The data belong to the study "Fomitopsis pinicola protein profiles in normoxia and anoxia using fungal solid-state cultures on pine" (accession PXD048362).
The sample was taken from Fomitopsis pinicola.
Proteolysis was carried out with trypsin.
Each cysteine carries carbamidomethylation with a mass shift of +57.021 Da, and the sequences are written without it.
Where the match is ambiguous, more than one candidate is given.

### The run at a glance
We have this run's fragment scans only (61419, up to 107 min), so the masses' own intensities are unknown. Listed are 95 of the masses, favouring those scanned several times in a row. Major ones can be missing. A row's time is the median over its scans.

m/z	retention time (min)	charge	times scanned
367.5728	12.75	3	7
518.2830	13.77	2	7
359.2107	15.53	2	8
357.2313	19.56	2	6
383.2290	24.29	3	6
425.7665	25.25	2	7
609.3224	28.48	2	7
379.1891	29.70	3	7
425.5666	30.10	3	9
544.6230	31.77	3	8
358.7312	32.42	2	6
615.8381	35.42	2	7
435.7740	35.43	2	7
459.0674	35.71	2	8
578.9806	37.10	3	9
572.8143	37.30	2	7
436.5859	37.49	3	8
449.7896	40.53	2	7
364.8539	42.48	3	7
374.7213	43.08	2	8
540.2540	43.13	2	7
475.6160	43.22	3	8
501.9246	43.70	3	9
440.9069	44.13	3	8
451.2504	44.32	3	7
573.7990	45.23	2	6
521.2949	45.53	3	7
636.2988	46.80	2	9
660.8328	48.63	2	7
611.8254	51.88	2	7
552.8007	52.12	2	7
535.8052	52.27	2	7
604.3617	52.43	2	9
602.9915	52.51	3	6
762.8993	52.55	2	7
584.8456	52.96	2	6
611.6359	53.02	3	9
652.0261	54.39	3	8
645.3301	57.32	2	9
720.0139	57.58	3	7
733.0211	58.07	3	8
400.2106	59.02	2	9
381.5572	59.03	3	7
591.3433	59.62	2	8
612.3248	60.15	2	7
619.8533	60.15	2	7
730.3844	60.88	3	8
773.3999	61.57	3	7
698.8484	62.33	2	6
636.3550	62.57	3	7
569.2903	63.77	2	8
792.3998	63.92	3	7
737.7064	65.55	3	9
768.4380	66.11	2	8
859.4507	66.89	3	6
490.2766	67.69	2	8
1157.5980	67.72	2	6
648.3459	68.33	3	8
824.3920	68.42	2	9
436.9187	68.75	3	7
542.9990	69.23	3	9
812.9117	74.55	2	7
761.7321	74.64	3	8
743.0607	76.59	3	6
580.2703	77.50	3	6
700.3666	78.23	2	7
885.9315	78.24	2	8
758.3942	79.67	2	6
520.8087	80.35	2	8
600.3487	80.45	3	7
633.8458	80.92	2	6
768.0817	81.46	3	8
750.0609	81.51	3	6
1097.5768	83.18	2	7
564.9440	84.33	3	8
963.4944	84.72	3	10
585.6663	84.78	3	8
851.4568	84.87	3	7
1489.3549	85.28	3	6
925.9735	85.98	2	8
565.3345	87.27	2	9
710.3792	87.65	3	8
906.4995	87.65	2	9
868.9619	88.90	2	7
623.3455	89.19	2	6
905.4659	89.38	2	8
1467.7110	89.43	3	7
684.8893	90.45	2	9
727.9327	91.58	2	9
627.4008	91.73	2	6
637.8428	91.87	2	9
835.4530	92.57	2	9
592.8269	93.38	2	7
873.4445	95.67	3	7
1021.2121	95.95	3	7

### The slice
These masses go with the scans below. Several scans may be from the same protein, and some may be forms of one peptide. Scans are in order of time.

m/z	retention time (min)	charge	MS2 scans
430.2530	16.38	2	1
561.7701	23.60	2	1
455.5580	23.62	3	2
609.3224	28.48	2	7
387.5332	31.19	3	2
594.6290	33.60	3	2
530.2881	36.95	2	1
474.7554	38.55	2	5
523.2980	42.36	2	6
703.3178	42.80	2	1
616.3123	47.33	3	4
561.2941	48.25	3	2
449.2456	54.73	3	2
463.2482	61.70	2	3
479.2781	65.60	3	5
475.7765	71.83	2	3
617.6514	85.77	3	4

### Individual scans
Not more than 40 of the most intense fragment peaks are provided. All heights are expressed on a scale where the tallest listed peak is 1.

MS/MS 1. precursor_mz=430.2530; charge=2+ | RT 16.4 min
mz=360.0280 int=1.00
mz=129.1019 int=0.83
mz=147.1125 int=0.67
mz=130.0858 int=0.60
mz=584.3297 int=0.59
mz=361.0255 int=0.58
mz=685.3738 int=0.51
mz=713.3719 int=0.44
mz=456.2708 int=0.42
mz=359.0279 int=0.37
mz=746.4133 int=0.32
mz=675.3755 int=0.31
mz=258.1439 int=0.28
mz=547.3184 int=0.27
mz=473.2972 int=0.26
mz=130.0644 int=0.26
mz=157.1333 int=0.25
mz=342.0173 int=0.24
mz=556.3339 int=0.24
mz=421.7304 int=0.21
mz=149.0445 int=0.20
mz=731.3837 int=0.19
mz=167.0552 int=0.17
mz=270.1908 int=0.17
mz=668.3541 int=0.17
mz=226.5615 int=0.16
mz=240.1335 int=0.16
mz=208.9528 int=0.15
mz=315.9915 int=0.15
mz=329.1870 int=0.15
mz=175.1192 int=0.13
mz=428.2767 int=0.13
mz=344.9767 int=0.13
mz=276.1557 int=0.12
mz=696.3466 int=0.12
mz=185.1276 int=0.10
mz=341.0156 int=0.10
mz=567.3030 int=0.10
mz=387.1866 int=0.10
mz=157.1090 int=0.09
Best candidate: IAQSTLAR
ID confidence: fairly confident
Protein: Glyoxylate reductase (FOMPIDRAFT_48306, S8DSH8, Fomitopsis schrenkii)
Peak labels:
m/z 746.4133: y7
m/z 675.3755: y6
m/z 547.3184: y5
m/z 157.1333: a2
m/z 668.3541: b7-NH3
m/z 329.1870: y6-H2O 2+
m/z 175.1192: y1
m/z 185.1276: b2
m/z 157.1090: y1-H2O

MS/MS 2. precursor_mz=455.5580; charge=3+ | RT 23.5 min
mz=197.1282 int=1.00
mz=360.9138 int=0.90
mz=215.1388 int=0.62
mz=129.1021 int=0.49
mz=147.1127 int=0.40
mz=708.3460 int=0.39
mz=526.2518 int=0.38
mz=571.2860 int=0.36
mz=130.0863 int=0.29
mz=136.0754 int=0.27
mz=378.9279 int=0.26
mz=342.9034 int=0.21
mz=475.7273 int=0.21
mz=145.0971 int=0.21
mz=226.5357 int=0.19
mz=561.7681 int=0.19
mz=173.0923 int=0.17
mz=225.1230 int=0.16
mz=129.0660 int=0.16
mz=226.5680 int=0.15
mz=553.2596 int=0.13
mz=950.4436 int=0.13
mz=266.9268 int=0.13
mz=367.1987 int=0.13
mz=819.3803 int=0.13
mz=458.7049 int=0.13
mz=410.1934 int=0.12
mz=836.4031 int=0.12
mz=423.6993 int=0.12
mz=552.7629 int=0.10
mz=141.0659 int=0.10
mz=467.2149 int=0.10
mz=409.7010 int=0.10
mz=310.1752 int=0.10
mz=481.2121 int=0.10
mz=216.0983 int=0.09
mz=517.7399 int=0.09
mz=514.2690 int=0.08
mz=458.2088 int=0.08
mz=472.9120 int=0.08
Best candidate: ELATNQHGFGYK
ID confidence: confident
Protein: Peptidyl-prolyl cis-trans isomerase (FOMPIDRAFT_1025379, S8DTA1, Fomitopsis schrenkii)
Peak labels:
m/z 215.1388: a2
m/z 129.1021: y1-H2O
m/z 147.1127: y1
m/z 708.3460: y6
m/z 526.2518: y9 2+
m/z 571.2860: y5
m/z 130.0863: y1-NH3
m/z 136.0754: Y immonium
m/z 475.7273: y8 2+
m/z 145.0971: int. AT-CO
m/z 561.7681: y10 2+
m/z 173.0923: int. AT
m/z 225.1230: b2-H2O
m/z 553.2596: y10-NH3 2+
m/z 950.4436: y8
m/z 367.1987: y3
m/z 819.3803: y7-NH3
m/z 410.1934: y7-NH3 2+
m/z 836.4031: y7
m/z 552.7629: y10-H2O 2+
m/z 467.2149: y8-NH3 2+
m/z 310.1752: y2
m/z 481.2121: int. TNQH
m/z 216.0983: int. TN
m/z 517.7399: y9-NH3 2+
m/z 514.2690: y4

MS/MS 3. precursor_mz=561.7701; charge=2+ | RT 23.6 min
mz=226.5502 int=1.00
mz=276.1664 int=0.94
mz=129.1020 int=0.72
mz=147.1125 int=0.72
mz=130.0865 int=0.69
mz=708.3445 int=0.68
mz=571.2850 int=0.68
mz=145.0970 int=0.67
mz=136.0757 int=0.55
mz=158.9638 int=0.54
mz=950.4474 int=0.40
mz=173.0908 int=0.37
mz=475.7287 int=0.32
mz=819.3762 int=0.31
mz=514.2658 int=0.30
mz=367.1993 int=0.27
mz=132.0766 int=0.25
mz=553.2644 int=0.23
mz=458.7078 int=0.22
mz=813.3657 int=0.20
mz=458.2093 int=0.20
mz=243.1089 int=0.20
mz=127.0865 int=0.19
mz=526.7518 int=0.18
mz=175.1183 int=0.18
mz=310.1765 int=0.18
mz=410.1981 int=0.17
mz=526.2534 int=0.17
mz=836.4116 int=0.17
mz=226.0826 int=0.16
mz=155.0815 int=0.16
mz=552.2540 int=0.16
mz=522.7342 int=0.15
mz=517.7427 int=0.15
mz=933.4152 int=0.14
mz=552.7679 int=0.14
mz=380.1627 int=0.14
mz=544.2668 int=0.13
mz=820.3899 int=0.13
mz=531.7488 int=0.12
Against scan 2, the neutral mass is about 242.13 Da lighter. Shared peaks include scan 2's y3, y4, y5, y6, y7, y8, y8 2+ and y9 2+.
Best candidate: ATNQHGFGYK
ID confidence: confident
Protein: Peptidyl-prolyl cis-trans isomerase (FOMPIDRAFT_1025379, S8DTA1, Fomitopsis schrenkii)
Peak labels:
m/z 129.1020: y1-H2O
m/z 147.1125: y1
m/z 130.0865: y1-NH3
m/z 708.3445: y6
m/z 571.2850: y5
m/z 145.0970: a2
m/z 136.0757: Y immonium
m/z 950.4474: y8
m/z 173.0908: b2
m/z 475.7287: y8 2+
m/z 819.3762: y7-NH3
m/z 514.2658: y4
m/z 367.1993: y3
m/z 553.2644: precursor-NH3 2+
m/z 813.3657: b8
m/z 243.1089: int. NQ
m/z 526.7518: y9 2+ isotope
m/z 310.1765: y2
m/z 410.1981: y7-NH3 2+
m/z 526.2534: y9 2+
m/z 836.4116: y7
m/z 155.0815: b2-H2O
m/z 552.2540: b5
m/z 517.7427: y9-NH3 2+
m/z 933.4152: y8-NH3
m/z 552.7679: precursor-H2O 2+

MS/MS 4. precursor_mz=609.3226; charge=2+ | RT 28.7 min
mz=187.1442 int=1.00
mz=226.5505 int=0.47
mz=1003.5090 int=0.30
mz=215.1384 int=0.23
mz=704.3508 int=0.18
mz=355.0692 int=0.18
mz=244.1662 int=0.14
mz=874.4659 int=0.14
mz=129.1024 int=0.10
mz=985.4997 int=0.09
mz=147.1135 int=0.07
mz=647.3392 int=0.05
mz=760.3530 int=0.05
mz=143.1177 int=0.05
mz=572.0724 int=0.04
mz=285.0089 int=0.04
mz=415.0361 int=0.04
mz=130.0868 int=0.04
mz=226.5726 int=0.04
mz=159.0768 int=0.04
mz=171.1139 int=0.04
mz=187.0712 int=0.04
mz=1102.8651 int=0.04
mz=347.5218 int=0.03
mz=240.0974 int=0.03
Best candidate: TIEGLGSASGTPK
ID confidence: confident
Protein: Peptidyl-prolyl cis-trans isomerase (FOMPIDRAFT_1025379, S8DTA1, Fomitopsis schrenkii)
Peak labels:
m/z 187.1442: a2
m/z 1003.5090: y11
m/z 215.1384: b2
m/z 244.1662: y2
m/z 874.4659: y10
m/z 129.1024: y1-H2O
m/z 985.4997: y11-H2O
m/z 147.1135: y1
m/z 647.3392: y7
m/z 143.1177: int. GL-CO
m/z 130.0868: y1-NH3
m/z 159.0768: int. SA
m/z 171.1139: int. GL
m/z 187.0712: int. EG

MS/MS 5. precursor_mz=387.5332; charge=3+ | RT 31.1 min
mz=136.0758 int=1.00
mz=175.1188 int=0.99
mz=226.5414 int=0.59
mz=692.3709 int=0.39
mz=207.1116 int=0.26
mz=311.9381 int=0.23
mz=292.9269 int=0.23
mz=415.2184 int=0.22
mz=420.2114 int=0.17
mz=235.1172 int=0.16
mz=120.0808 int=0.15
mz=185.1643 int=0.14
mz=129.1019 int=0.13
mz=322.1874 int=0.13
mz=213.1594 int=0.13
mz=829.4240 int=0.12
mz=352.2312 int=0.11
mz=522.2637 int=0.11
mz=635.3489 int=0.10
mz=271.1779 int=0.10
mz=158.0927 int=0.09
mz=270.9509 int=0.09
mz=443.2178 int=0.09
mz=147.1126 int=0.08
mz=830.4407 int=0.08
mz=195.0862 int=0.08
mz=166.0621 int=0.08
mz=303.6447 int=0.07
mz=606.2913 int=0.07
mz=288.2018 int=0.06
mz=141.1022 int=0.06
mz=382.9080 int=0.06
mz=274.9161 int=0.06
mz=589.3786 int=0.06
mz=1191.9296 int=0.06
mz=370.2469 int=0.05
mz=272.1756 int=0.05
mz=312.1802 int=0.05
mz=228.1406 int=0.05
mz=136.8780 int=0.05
Best candidate: YAPHGLAEFR
ID confidence: confident
Protein: Glyoxylate reductase (FOMPIDRAFT_48306, S8DSH8, Fomitopsis schrenkii)
Peak labels:
m/z 136.0758: Y immonium
m/z 175.1188: y1
m/z 692.3709: y6
m/z 207.1116: a2
m/z 415.2184: y7 2+
m/z 420.2114: b8 2+
m/z 235.1172: b4 2+
m/z 120.0808: F immonium
m/z 322.1874: y2
m/z 829.4240: y7
m/z 522.2637: y4
m/z 635.3489: y5
m/z 158.0927: y1-NH3
m/z 195.0862: int. HG

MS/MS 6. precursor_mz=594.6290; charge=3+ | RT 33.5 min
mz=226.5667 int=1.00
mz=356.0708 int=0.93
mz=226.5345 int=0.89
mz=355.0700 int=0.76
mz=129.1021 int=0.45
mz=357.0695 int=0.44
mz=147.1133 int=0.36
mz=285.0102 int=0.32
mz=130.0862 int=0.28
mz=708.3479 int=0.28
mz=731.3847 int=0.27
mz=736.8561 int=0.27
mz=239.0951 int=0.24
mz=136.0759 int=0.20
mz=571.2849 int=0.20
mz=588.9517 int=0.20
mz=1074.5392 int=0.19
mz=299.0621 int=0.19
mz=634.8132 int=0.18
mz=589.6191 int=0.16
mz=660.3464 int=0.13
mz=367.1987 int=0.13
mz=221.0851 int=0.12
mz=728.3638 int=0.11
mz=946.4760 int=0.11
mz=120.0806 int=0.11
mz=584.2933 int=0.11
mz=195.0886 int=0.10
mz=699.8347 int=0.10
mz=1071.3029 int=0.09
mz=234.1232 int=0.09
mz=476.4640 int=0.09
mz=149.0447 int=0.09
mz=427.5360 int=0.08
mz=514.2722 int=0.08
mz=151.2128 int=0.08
Against scan 2, this peptide measures about 417.21 Da heavier. Shared peaks include that scan's y1, y3, y4, y5 and y6.
Best candidate: NFRELATNQHGFGYK
ID confidence: confident
Protein: Peptidyl-prolyl cis-trans isomerase (FOMPIDRAFT_1025379, S8DTA1, Fomitopsis schrenkii)
Peak labels:
m/z 129.1021: y1-H2O
m/z 147.1133: y1
m/z 130.0862: y1-NH3
m/z 708.3479: y6
m/z 731.3847: b6
m/z 736.8561: b13 2+
m/z 136.0759: Y immonium
m/z 571.2849: y5
m/z 588.9517: precursor-NH3 3+
m/z 1074.5392: b9
m/z 634.8132: b11 2+
m/z 660.3464: b5
m/z 367.1987: y3
m/z 946.4760: b8
m/z 120.0806: F immonium
m/z 699.8347: b12-NH3 2+
m/z 234.1232: a2
m/z 514.2722: y4

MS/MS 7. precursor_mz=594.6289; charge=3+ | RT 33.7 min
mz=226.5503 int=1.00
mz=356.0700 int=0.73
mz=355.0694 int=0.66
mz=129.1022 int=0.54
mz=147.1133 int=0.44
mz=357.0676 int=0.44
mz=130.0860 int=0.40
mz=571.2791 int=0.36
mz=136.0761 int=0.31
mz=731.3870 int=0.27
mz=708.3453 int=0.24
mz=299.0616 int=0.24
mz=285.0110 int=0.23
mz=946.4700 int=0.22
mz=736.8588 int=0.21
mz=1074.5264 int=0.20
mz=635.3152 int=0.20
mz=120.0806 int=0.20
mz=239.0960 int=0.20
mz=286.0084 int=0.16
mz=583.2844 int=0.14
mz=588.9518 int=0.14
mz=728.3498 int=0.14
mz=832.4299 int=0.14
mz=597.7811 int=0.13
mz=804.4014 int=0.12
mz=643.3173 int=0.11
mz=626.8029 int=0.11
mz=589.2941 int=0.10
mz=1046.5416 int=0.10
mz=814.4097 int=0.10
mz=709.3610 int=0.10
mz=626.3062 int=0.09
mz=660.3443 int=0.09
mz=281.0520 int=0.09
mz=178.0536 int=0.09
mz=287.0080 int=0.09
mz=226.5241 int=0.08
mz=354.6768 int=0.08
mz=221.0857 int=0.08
Same precursor as scan 6 and at about the same time. Recurring here: scan 6's b5, b6, b8, b9, b13 2+, y1, y5 and y6.
Best candidate: NFRELATNQHGFGYK
ID confidence: confident
Protein: Peptidyl-prolyl cis-trans isomerase (FOMPIDRAFT_1025379, S8DTA1, Fomitopsis schrenkii)
Peak labels:
m/z 129.1022: y1-H2O
m/z 147.1133: y1
m/z 130.0860: y1-NH3
m/z 571.2791: y5
m/z 136.0761: Y immonium
m/z 731.3870: b6
m/z 708.3453: y6
m/z 946.4700: b8
m/z 736.8588: b13 2+
m/z 1074.5264: b9
m/z 120.0806: F immonium
m/z 588.9518: precursor-NH3 3+
m/z 728.3498: b13-NH3 2+
m/z 832.4299: b7
m/z 597.7811: b10-NH3 2+
m/z 643.3173: b5-NH3
m/z 626.8029: b11-NH3 2+ isotope
m/z 1046.5416: a9
m/z 814.4097: b7-H2O
m/z 626.3062: b11-NH3 2+
m/z 660.3443: b5
m/z 354.6768: y6 2+

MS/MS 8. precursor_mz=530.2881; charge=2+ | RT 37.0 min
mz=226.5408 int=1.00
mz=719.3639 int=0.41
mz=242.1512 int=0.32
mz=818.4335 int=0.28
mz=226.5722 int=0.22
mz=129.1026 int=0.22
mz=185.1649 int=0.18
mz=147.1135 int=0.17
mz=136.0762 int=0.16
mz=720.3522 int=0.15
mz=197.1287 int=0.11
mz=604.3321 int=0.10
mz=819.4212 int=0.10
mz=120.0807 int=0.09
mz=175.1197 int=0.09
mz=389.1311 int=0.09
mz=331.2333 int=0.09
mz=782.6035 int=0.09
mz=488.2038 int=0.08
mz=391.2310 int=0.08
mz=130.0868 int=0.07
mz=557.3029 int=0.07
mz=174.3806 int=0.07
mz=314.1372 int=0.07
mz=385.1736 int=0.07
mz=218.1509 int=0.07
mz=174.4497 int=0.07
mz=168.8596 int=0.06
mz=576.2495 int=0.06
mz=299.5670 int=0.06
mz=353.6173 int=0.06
Best candidate: GALVDSDALAK
ID confidence: confident
Protein: Glyoxylate reductase (FOMPIDRAFT_48306, S8DSH8, Fomitopsis schrenkii)
Peak labels:
m/z 719.3639: y7
m/z 242.1512: b3
m/z 818.4335: y8
m/z 129.1026: y1-H2O
m/z 147.1135: y1
m/z 604.3321: y6
m/z 389.1311: int. DSDA
m/z 331.2333: y3
m/z 130.0868: y1-NH3
m/z 218.1509: y2

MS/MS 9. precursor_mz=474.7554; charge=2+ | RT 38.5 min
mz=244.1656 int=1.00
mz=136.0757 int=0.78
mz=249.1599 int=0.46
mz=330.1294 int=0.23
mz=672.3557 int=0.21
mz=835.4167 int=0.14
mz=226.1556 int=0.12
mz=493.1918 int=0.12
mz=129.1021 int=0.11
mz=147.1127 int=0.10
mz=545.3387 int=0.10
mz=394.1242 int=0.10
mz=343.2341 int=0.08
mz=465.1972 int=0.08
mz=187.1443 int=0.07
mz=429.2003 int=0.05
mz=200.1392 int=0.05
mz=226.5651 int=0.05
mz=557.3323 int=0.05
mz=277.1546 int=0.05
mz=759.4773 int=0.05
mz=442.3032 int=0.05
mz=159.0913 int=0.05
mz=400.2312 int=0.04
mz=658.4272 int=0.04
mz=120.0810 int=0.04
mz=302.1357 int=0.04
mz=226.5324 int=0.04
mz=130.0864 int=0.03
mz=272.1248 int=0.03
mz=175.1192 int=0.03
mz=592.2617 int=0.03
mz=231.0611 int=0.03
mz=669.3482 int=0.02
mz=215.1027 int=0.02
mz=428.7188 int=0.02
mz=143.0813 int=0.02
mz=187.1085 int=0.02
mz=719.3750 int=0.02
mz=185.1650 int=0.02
Best candidate: LYDDVVPK
ID confidence: confident
Protein: Peptidyl-prolyl cis-trans isomerase (FOMPIDRAFT_1025379, S8DTA1, Fomitopsis schrenkii)
Peak labels:
m/z 244.1656: y2
m/z 136.0757: Y immonium
m/z 249.1599: a2
m/z 330.1294: int. DDV
m/z 672.3557: y6
m/z 835.4167: y7
m/z 226.1556: y2-H2O
m/z 493.1918: int. YDDV
m/z 129.1021: y1-H2O
m/z 147.1127: y1
m/z 394.1242: int. YDD
m/z 343.2341: y3
m/z 429.2003: int. DDVV
m/z 557.3323: y5
m/z 277.1546: b2
m/z 442.3032: y4
m/z 130.0864: y1-NH3
m/z 231.0611: int. DD
m/z 215.1027: int. DV
m/z 187.1085: int. DV-CO

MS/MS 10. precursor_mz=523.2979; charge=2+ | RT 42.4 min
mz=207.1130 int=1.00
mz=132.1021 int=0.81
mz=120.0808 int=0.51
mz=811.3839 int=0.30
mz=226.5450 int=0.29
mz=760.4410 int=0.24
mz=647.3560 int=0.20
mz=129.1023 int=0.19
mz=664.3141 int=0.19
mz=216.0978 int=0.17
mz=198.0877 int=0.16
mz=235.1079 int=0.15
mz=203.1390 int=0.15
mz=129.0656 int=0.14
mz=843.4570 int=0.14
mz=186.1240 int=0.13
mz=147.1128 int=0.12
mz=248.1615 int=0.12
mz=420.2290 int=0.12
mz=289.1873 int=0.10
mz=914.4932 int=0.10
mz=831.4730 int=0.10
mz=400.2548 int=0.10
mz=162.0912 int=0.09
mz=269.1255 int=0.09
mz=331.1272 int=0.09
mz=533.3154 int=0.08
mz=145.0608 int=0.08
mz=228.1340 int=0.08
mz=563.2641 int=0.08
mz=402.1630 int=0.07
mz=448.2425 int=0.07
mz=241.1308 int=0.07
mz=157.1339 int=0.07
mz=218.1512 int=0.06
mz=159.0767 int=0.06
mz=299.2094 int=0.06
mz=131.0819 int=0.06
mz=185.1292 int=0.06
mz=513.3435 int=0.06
Best candidate: GKITIADSGAI
ID confidence: confident
Protein: Peptidyl-prolyl cis-trans isomerase (FOMPIDRAFT_1025379, S8DTA1, Fomitopsis schrenkii)
Peak labels:
m/z 132.1021: y1
m/z 203.1390: y2
m/z 843.4570: b9
m/z 186.1240: b2
m/z 914.4932: b10
m/z 400.2548: b4
m/z 331.1272: int. ADSG
m/z 299.2094: b3
m/z 185.1292: y2-H2O
m/z 513.3435: b5
Probable co-eluting peptide: AGSALNLMAAK [z=2] - b2 129.0656, y1 147.1128, b3 216.0978, y2 218.1512, y3 289.1873, y4 420.2290, y5 533.3154, y6 647.3560, y7 760.4410, y8 831.4730

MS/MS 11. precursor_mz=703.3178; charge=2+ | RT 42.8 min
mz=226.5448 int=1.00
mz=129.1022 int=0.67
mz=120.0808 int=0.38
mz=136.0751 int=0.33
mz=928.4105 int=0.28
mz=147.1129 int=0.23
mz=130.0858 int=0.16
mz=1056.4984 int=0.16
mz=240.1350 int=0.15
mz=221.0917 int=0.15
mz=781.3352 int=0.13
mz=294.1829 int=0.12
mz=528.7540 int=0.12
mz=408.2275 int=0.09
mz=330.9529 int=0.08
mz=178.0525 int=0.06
Best candidate: YGEKFEDENFK
ID confidence: confident
Protein: Peptidyl-prolyl cis-trans isomerase (FOMPIDRAFT_1025379, S8DTA1, Fomitopsis schrenkii)
Peak labels:
m/z 129.1022: y1-H2O
m/z 120.0808: F immonium
m/z 136.0751: Y immonium
m/z 928.4105: y7
m/z 147.1129: y1
m/z 130.0858: y1-NH3
m/z 1056.4984: y8
m/z 221.0917: b2
m/z 781.3352: y6
m/z 294.1829: y2
m/z 528.7540: y8 2+
m/z 408.2275: y3

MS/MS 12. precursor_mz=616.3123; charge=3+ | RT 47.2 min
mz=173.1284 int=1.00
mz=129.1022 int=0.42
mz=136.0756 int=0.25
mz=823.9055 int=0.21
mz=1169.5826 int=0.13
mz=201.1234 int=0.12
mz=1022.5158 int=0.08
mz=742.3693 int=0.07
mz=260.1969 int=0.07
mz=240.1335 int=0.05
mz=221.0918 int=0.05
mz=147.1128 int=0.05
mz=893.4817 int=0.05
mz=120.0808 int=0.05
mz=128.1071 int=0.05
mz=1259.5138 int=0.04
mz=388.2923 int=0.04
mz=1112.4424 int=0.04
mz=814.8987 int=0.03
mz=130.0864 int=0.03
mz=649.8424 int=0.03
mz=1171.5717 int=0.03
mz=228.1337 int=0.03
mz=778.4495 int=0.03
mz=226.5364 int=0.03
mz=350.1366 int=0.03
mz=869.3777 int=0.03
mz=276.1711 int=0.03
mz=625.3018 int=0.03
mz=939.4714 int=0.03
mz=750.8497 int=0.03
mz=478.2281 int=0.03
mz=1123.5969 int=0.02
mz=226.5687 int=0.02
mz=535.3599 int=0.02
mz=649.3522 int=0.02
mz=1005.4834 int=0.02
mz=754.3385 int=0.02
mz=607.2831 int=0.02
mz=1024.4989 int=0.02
Best candidate: SIYGEKFEDENFKLK
ID confidence: confident
Protein: Peptidyl-prolyl cis-trans isomerase (FOMPIDRAFT_1025379, S8DTA1, Fomitopsis schrenkii)
Peak labels:
m/z 173.1284: a2
m/z 129.1022: y1-H2O
m/z 136.0756: Y immonium
m/z 823.9055: y13 2+
m/z 1169.5826: y9
m/z 201.1234: b2
m/z 1022.5158: y8
m/z 742.3693: y12 2+
m/z 260.1969: y2
m/z 221.0918: int. YG
m/z 147.1128: y1
m/z 120.0808: F immonium
m/z 388.2923: y3
m/z 814.8987: y13-H2O 2+
m/z 130.0864: y1-NH3
m/z 778.4495: y6
m/z 350.1366: int. YGE
m/z 276.1711: int. KF
m/z 478.2281: int. YGEK
m/z 535.3599: y4
m/z 1005.4834: y8-NH3

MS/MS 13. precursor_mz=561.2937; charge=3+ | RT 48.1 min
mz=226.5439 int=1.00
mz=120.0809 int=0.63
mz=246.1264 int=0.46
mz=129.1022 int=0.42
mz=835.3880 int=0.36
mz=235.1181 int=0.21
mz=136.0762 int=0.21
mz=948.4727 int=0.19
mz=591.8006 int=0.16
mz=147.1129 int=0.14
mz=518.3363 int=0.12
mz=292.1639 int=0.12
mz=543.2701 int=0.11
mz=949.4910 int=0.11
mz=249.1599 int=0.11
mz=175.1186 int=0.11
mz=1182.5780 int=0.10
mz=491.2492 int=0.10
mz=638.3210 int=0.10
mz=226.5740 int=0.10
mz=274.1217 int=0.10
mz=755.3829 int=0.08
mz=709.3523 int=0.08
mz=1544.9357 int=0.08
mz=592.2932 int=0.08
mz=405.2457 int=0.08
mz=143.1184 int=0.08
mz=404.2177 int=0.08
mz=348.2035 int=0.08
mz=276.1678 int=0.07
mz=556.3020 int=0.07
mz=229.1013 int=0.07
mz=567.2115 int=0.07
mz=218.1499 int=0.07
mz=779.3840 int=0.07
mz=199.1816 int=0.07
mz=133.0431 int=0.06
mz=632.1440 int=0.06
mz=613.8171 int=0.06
Best candidate: CIILPHIGSATNETR
ID confidence: confident
Protein: Glyoxylate reductase (FOMPIDRAFT_48306, S8DSH8, Fomitopsis schrenkii)
Peak labels:
m/z 246.1264: a2
m/z 835.3880: y8
m/z 948.4727: y9
m/z 591.8006: y11 2+
m/z 543.2701: y10 2+
m/z 175.1186: y1
m/z 1182.5780: y11
m/z 274.1217: b2
m/z 348.2035: int. LPH
m/z 276.1678: y2
m/z 133.0431: a1

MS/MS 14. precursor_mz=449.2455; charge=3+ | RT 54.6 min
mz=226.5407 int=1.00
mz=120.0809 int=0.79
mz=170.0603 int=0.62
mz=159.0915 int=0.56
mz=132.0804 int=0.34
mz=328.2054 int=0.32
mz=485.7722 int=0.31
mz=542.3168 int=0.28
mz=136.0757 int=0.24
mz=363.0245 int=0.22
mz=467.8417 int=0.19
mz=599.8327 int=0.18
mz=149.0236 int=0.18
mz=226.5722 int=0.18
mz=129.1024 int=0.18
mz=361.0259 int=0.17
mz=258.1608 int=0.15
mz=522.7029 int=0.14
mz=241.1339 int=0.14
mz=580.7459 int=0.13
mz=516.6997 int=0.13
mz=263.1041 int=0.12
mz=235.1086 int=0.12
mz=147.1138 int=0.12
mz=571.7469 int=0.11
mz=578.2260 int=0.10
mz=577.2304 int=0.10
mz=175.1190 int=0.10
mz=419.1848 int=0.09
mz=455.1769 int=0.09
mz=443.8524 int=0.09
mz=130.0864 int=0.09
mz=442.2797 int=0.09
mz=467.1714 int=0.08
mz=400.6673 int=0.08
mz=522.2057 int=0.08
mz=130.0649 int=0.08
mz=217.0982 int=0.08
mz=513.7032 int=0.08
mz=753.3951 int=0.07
Best candidate: FDITVDGRPLGR
ID confidence: confident
Protein: Peptidyl-prolyl cis-trans isomerase (FOMPIDRAFT_1025379, S8DTA1, Fomitopsis schrenkii)
Peak labels:
m/z 120.0809: F immonium
m/z 328.2054: y6 2+
m/z 485.7722: y9 2+
m/z 542.3168: y10 2+
m/z 599.8327: y11 2+
m/z 263.1041: b2
m/z 235.1086: a2
m/z 175.1190: y1
m/z 442.2797: y4
m/z 753.3951: y7-NH3

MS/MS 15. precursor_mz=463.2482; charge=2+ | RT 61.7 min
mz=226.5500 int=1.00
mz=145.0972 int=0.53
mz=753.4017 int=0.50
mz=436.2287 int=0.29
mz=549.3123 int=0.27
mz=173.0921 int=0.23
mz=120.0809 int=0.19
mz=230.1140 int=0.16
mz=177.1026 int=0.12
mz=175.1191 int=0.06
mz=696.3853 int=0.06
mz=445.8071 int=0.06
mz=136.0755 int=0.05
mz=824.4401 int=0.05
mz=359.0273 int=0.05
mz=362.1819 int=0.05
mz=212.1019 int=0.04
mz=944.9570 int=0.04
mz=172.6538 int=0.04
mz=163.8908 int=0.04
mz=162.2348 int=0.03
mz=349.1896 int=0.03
Best candidate: TAGFLGFGR
ID confidence: leaning
Lower-ranked matches: TAGFIGFGR - doubtful
Protein: Glyoxylate reductase (FOMPIDRAFT_48306, S8DSH8, Fomitopsis schrenkii)
Peak labels, taking the likeliest candidate:
m/z 145.0972: a2
m/z 753.4017: y7
m/z 436.2287: y4
m/z 549.3123: y5
m/z 173.0921: b2
m/z 120.0809: F immonium
m/z 230.1140: b3
m/z 175.1191: y1
m/z 696.3853: y6
m/z 824.4401: y8
m/z 362.1819: y3-NH3
m/z 212.1019: b3-H2O

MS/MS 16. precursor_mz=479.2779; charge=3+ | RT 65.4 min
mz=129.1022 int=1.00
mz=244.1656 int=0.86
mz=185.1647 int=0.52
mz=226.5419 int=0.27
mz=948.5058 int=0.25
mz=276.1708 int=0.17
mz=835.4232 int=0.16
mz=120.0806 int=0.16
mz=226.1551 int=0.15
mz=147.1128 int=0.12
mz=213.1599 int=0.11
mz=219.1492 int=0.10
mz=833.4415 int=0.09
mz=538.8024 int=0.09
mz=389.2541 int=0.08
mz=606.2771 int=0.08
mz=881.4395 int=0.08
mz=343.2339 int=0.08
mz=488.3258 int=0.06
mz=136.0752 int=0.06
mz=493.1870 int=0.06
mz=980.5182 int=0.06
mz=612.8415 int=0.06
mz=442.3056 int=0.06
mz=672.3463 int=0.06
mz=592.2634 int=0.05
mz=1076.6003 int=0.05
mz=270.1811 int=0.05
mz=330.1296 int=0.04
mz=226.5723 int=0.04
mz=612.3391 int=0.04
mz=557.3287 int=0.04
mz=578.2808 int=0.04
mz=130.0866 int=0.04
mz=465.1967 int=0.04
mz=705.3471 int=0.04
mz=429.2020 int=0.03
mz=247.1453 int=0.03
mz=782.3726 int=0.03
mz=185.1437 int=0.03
Against scan 9, this peptide measures about 487.32 Da heavier. Recurring here: scan 9's y1, y2, y3, y4, y5 and y7.
Best candidate: IVFKLYDDVVPK
ID confidence: confident
Protein: Peptidyl-prolyl cis-trans isomerase (FOMPIDRAFT_1025379, S8DTA1, Fomitopsis schrenkii)
Peak labels:
m/z 129.1022: y1-H2O
m/z 244.1656: y2
m/z 185.1647: a2
m/z 948.5058: y8
m/z 276.1708: int. FK
m/z 835.4232: y7
m/z 120.0806: F immonium
m/z 226.1551: y2-H2O
m/z 147.1128: y1
m/z 213.1599: b2
m/z 219.1492: int. VF-CO
m/z 538.8024: y9 2+
m/z 389.2541: int. FKL
m/z 343.2339: y3
m/z 488.3258: b4
m/z 136.0752: Y immonium
m/z 612.8415: y10 2+ isotope
m/z 442.3056: y4
m/z 1076.6003: y9
m/z 330.1296: int. DDV
m/z 612.3391: y10 2+
m/z 557.3287: y5
m/z 130.0866: y1-NH3
m/z 247.1453: int. VF

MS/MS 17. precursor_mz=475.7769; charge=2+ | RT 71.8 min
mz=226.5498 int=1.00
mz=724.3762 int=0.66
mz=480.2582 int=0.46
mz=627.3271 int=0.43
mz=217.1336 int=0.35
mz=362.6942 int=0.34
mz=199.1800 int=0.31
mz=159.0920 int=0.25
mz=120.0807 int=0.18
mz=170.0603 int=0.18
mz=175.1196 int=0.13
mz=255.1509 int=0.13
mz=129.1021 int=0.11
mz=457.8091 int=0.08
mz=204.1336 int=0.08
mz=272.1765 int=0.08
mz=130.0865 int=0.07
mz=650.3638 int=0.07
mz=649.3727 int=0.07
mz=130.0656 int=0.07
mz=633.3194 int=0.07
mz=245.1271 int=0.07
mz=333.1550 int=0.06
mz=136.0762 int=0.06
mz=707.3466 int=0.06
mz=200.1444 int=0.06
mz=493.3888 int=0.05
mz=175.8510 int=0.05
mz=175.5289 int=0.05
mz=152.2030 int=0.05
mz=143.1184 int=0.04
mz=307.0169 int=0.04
Best candidate: LLPFGFTR
ID confidence: confident
Protein: Glyoxylate reductase (FOMPIDRAFT_48306, S8DSH8, Fomitopsis schrenkii)
Peak labels:
m/z 724.3762: y6
m/z 480.2582: y4
m/z 627.3271: y5
m/z 217.1336: int. PF-CO
m/z 362.6942: y6 2+
m/z 199.1800: a2
m/z 120.0807: F immonium
m/z 175.1196: y1
m/z 245.1271: int. PF
m/z 707.3466: y6-NH3

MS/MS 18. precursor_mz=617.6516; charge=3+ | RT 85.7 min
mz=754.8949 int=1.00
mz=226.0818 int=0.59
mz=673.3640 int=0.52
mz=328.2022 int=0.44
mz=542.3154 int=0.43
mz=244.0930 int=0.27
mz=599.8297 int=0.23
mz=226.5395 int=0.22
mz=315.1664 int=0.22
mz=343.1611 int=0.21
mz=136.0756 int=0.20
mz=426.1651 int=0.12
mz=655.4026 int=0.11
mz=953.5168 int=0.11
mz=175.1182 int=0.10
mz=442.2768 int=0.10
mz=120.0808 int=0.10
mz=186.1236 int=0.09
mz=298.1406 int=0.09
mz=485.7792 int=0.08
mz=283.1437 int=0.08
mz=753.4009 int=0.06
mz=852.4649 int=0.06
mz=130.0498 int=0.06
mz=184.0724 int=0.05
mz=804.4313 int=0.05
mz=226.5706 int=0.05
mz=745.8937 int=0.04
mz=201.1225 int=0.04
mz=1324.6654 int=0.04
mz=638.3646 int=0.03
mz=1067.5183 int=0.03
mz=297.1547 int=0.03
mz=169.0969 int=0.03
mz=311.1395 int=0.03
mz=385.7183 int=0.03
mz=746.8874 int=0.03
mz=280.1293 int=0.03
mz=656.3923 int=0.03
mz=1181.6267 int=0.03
Relative to scan 14, the neutral mass is about 505.22 Da heavier. The peaks in common include scan 14's y1, y4, y6 2+, y9 2+, y10 2+ and y11 2+.
Best candidate: (+42.01)-SNVYFDITVDGRPLGR
ID confidence: confident
Protein: Peptidyl-prolyl cis-trans isomerase (FOMPIDRAFT_1025379, S8DTA1, Fomitopsis schrenkii)
Peak labels:
m/z 754.8949: y13 2+
m/z 226.0818: b2-H2O
m/z 673.3640: y12 2+
m/z 328.2022: y6 2+
m/z 542.3154: y10 2+
m/z 244.0930: b2
m/z 599.8297: y11 2+
m/z 315.1664: a3
m/z 343.1611: b3
m/z 136.0756: Y immonium
m/z 426.1651: int. YFD
m/z 655.4026: y6
m/z 953.5168: y9-NH3
m/z 175.1182: y1
m/z 442.2768: y4
m/z 120.0808: F immonium
m/z 485.7792: y9 2+
m/z 283.1437: int. YF-CO
m/z 753.4009: y7-NH3
m/z 852.4649: y8-NH3
m/z 130.0498: b1
m/z 804.4313: y14 2+
m/z 745.8937: y13-H2O 2+
m/z 201.1225: int. TV
m/z 311.1395: int. YF
m/z 385.7183: y7 2+
m/z 1181.6267: y11-NH3

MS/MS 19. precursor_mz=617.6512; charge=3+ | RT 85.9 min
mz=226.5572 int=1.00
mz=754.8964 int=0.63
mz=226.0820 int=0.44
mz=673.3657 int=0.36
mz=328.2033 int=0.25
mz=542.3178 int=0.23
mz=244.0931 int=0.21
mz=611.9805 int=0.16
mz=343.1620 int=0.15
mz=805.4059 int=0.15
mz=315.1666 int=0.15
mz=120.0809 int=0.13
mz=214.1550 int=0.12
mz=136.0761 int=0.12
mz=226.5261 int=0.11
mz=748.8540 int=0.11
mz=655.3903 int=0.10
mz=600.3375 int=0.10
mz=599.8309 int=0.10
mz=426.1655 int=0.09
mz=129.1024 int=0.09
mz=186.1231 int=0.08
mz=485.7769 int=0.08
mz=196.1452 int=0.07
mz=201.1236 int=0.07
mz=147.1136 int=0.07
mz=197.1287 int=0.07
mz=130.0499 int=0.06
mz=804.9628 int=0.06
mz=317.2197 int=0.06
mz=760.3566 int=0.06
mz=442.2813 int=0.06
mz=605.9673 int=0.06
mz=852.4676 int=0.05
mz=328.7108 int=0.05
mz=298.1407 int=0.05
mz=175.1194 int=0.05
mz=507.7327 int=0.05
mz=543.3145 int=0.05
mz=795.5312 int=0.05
Same precursor as scan 18 and at about the same time. Recurring here: scan 18's y1, y4, y6 2+, y9 2+, y10 2+, y11 2+, y12 2+ and y13 2+.
Best candidate: (+42.01)-SNVYFDITVDGRPLGR
ID confidence: confident
Protein: Peptidyl-prolyl cis-trans isomerase (FOMPIDRAFT_1025379, S8DTA1, Fomitopsis schrenkii)
Peak labels:
m/z 754.8964: y13 2+
m/z 226.0820: b2-H2O
m/z 673.3657: y12 2+
m/z 328.2033: y6 2+
m/z 542.3178: y10 2+
m/z 244.0931: b2
m/z 611.9805: precursor-NH3 3+
m/z 343.1620: b3
m/z 315.1666: a3
m/z 120.0809: F immonium
m/z 136.0761: Y immonium
m/z 600.3375: y11 2+ isotope
m/z 599.8309: y11 2+
m/z 426.1655: int. YFD
m/z 485.7769: y9 2+
m/z 201.1236: int. TV
m/z 130.0499: b1
m/z 442.2813: y4
m/z 852.4676: y8-NH3
m/z 175.1194: y1

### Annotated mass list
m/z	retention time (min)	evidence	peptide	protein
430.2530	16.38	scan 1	IAQSTLAR	Glyoxylate reductase (S8DSH8)
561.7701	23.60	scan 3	ATNQHGFGYK	Peptidyl-prolyl cis-trans isomerase (S8DTA1)
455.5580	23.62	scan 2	ELATNQHGFGYK	Peptidyl-prolyl cis-trans isomerase (S8DTA1)
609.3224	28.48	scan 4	TIEGLGSASGTPK	Peptidyl-prolyl cis-trans isomerase (S8DTA1)
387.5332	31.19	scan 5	YAPHGLAEFR	Glyoxylate reductase (S8DSH8)
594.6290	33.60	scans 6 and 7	NFRELATNQHGFGYK	Peptidyl-prolyl cis-trans isomerase (S8DTA1)
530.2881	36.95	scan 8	GALVDSDALAK	Glyoxylate reductase (S8DSH8)
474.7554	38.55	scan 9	LYDDVVPK	Peptidyl-prolyl cis-trans isomerase (S8DTA1)
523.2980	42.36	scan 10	GKITIADSGAI	Peptidyl-prolyl cis-trans isomerase (S8DTA1)
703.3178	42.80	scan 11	YGEKFEDENFK	Peptidyl-prolyl cis-trans isomerase (S8DTA1)
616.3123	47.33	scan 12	SIYGEKFEDENFKLK	Peptidyl-prolyl cis-trans isomerase (S8DTA1)
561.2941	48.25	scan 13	CIILPHIGSATNETR	Glyoxylate reductase (S8DSH8)
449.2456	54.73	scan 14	FDITVDGRPLGR	Peptidyl-prolyl cis-trans isomerase (S8DTA1)
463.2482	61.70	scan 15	TAGFLGFGR (I or L uncertain)	Glyoxylate reductase (S8DSH8)
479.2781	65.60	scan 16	IVFKLYDDVVPK	Peptidyl-prolyl cis-trans isomerase (S8DTA1)
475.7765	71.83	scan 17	LLPFGFTR	Glyoxylate reductase (S8DSH8)
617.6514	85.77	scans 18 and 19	(+42.01)-SNVYFDITVDGRPLGR	Peptidyl-prolyl cis-trans isomerase (S8DTA1)

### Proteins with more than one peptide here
- Scans 1, 5, 8, 13, 15 and 17: 6 peptides of Glyoxylate reductase (FOMPIDRAFT_48306, S8DSH8, Fomitopsis schrenkii). These scans cover residues 151-175, 198-207, 255-265 and 298-312 of its 340 residues.
- Scans 2, 3, 4, 6, 7, 9, 10, 11, 12, 14, 16, 18 and 19: 11 peptides of Peptidyl-prolyl cis-trans isomerase (FOMPIDRAFT_1025379, S8DTA1, Fomitopsis schrenkii). These scans cover residues 2-29, 33-47, 75-89 and 139-162 of its 162 residues.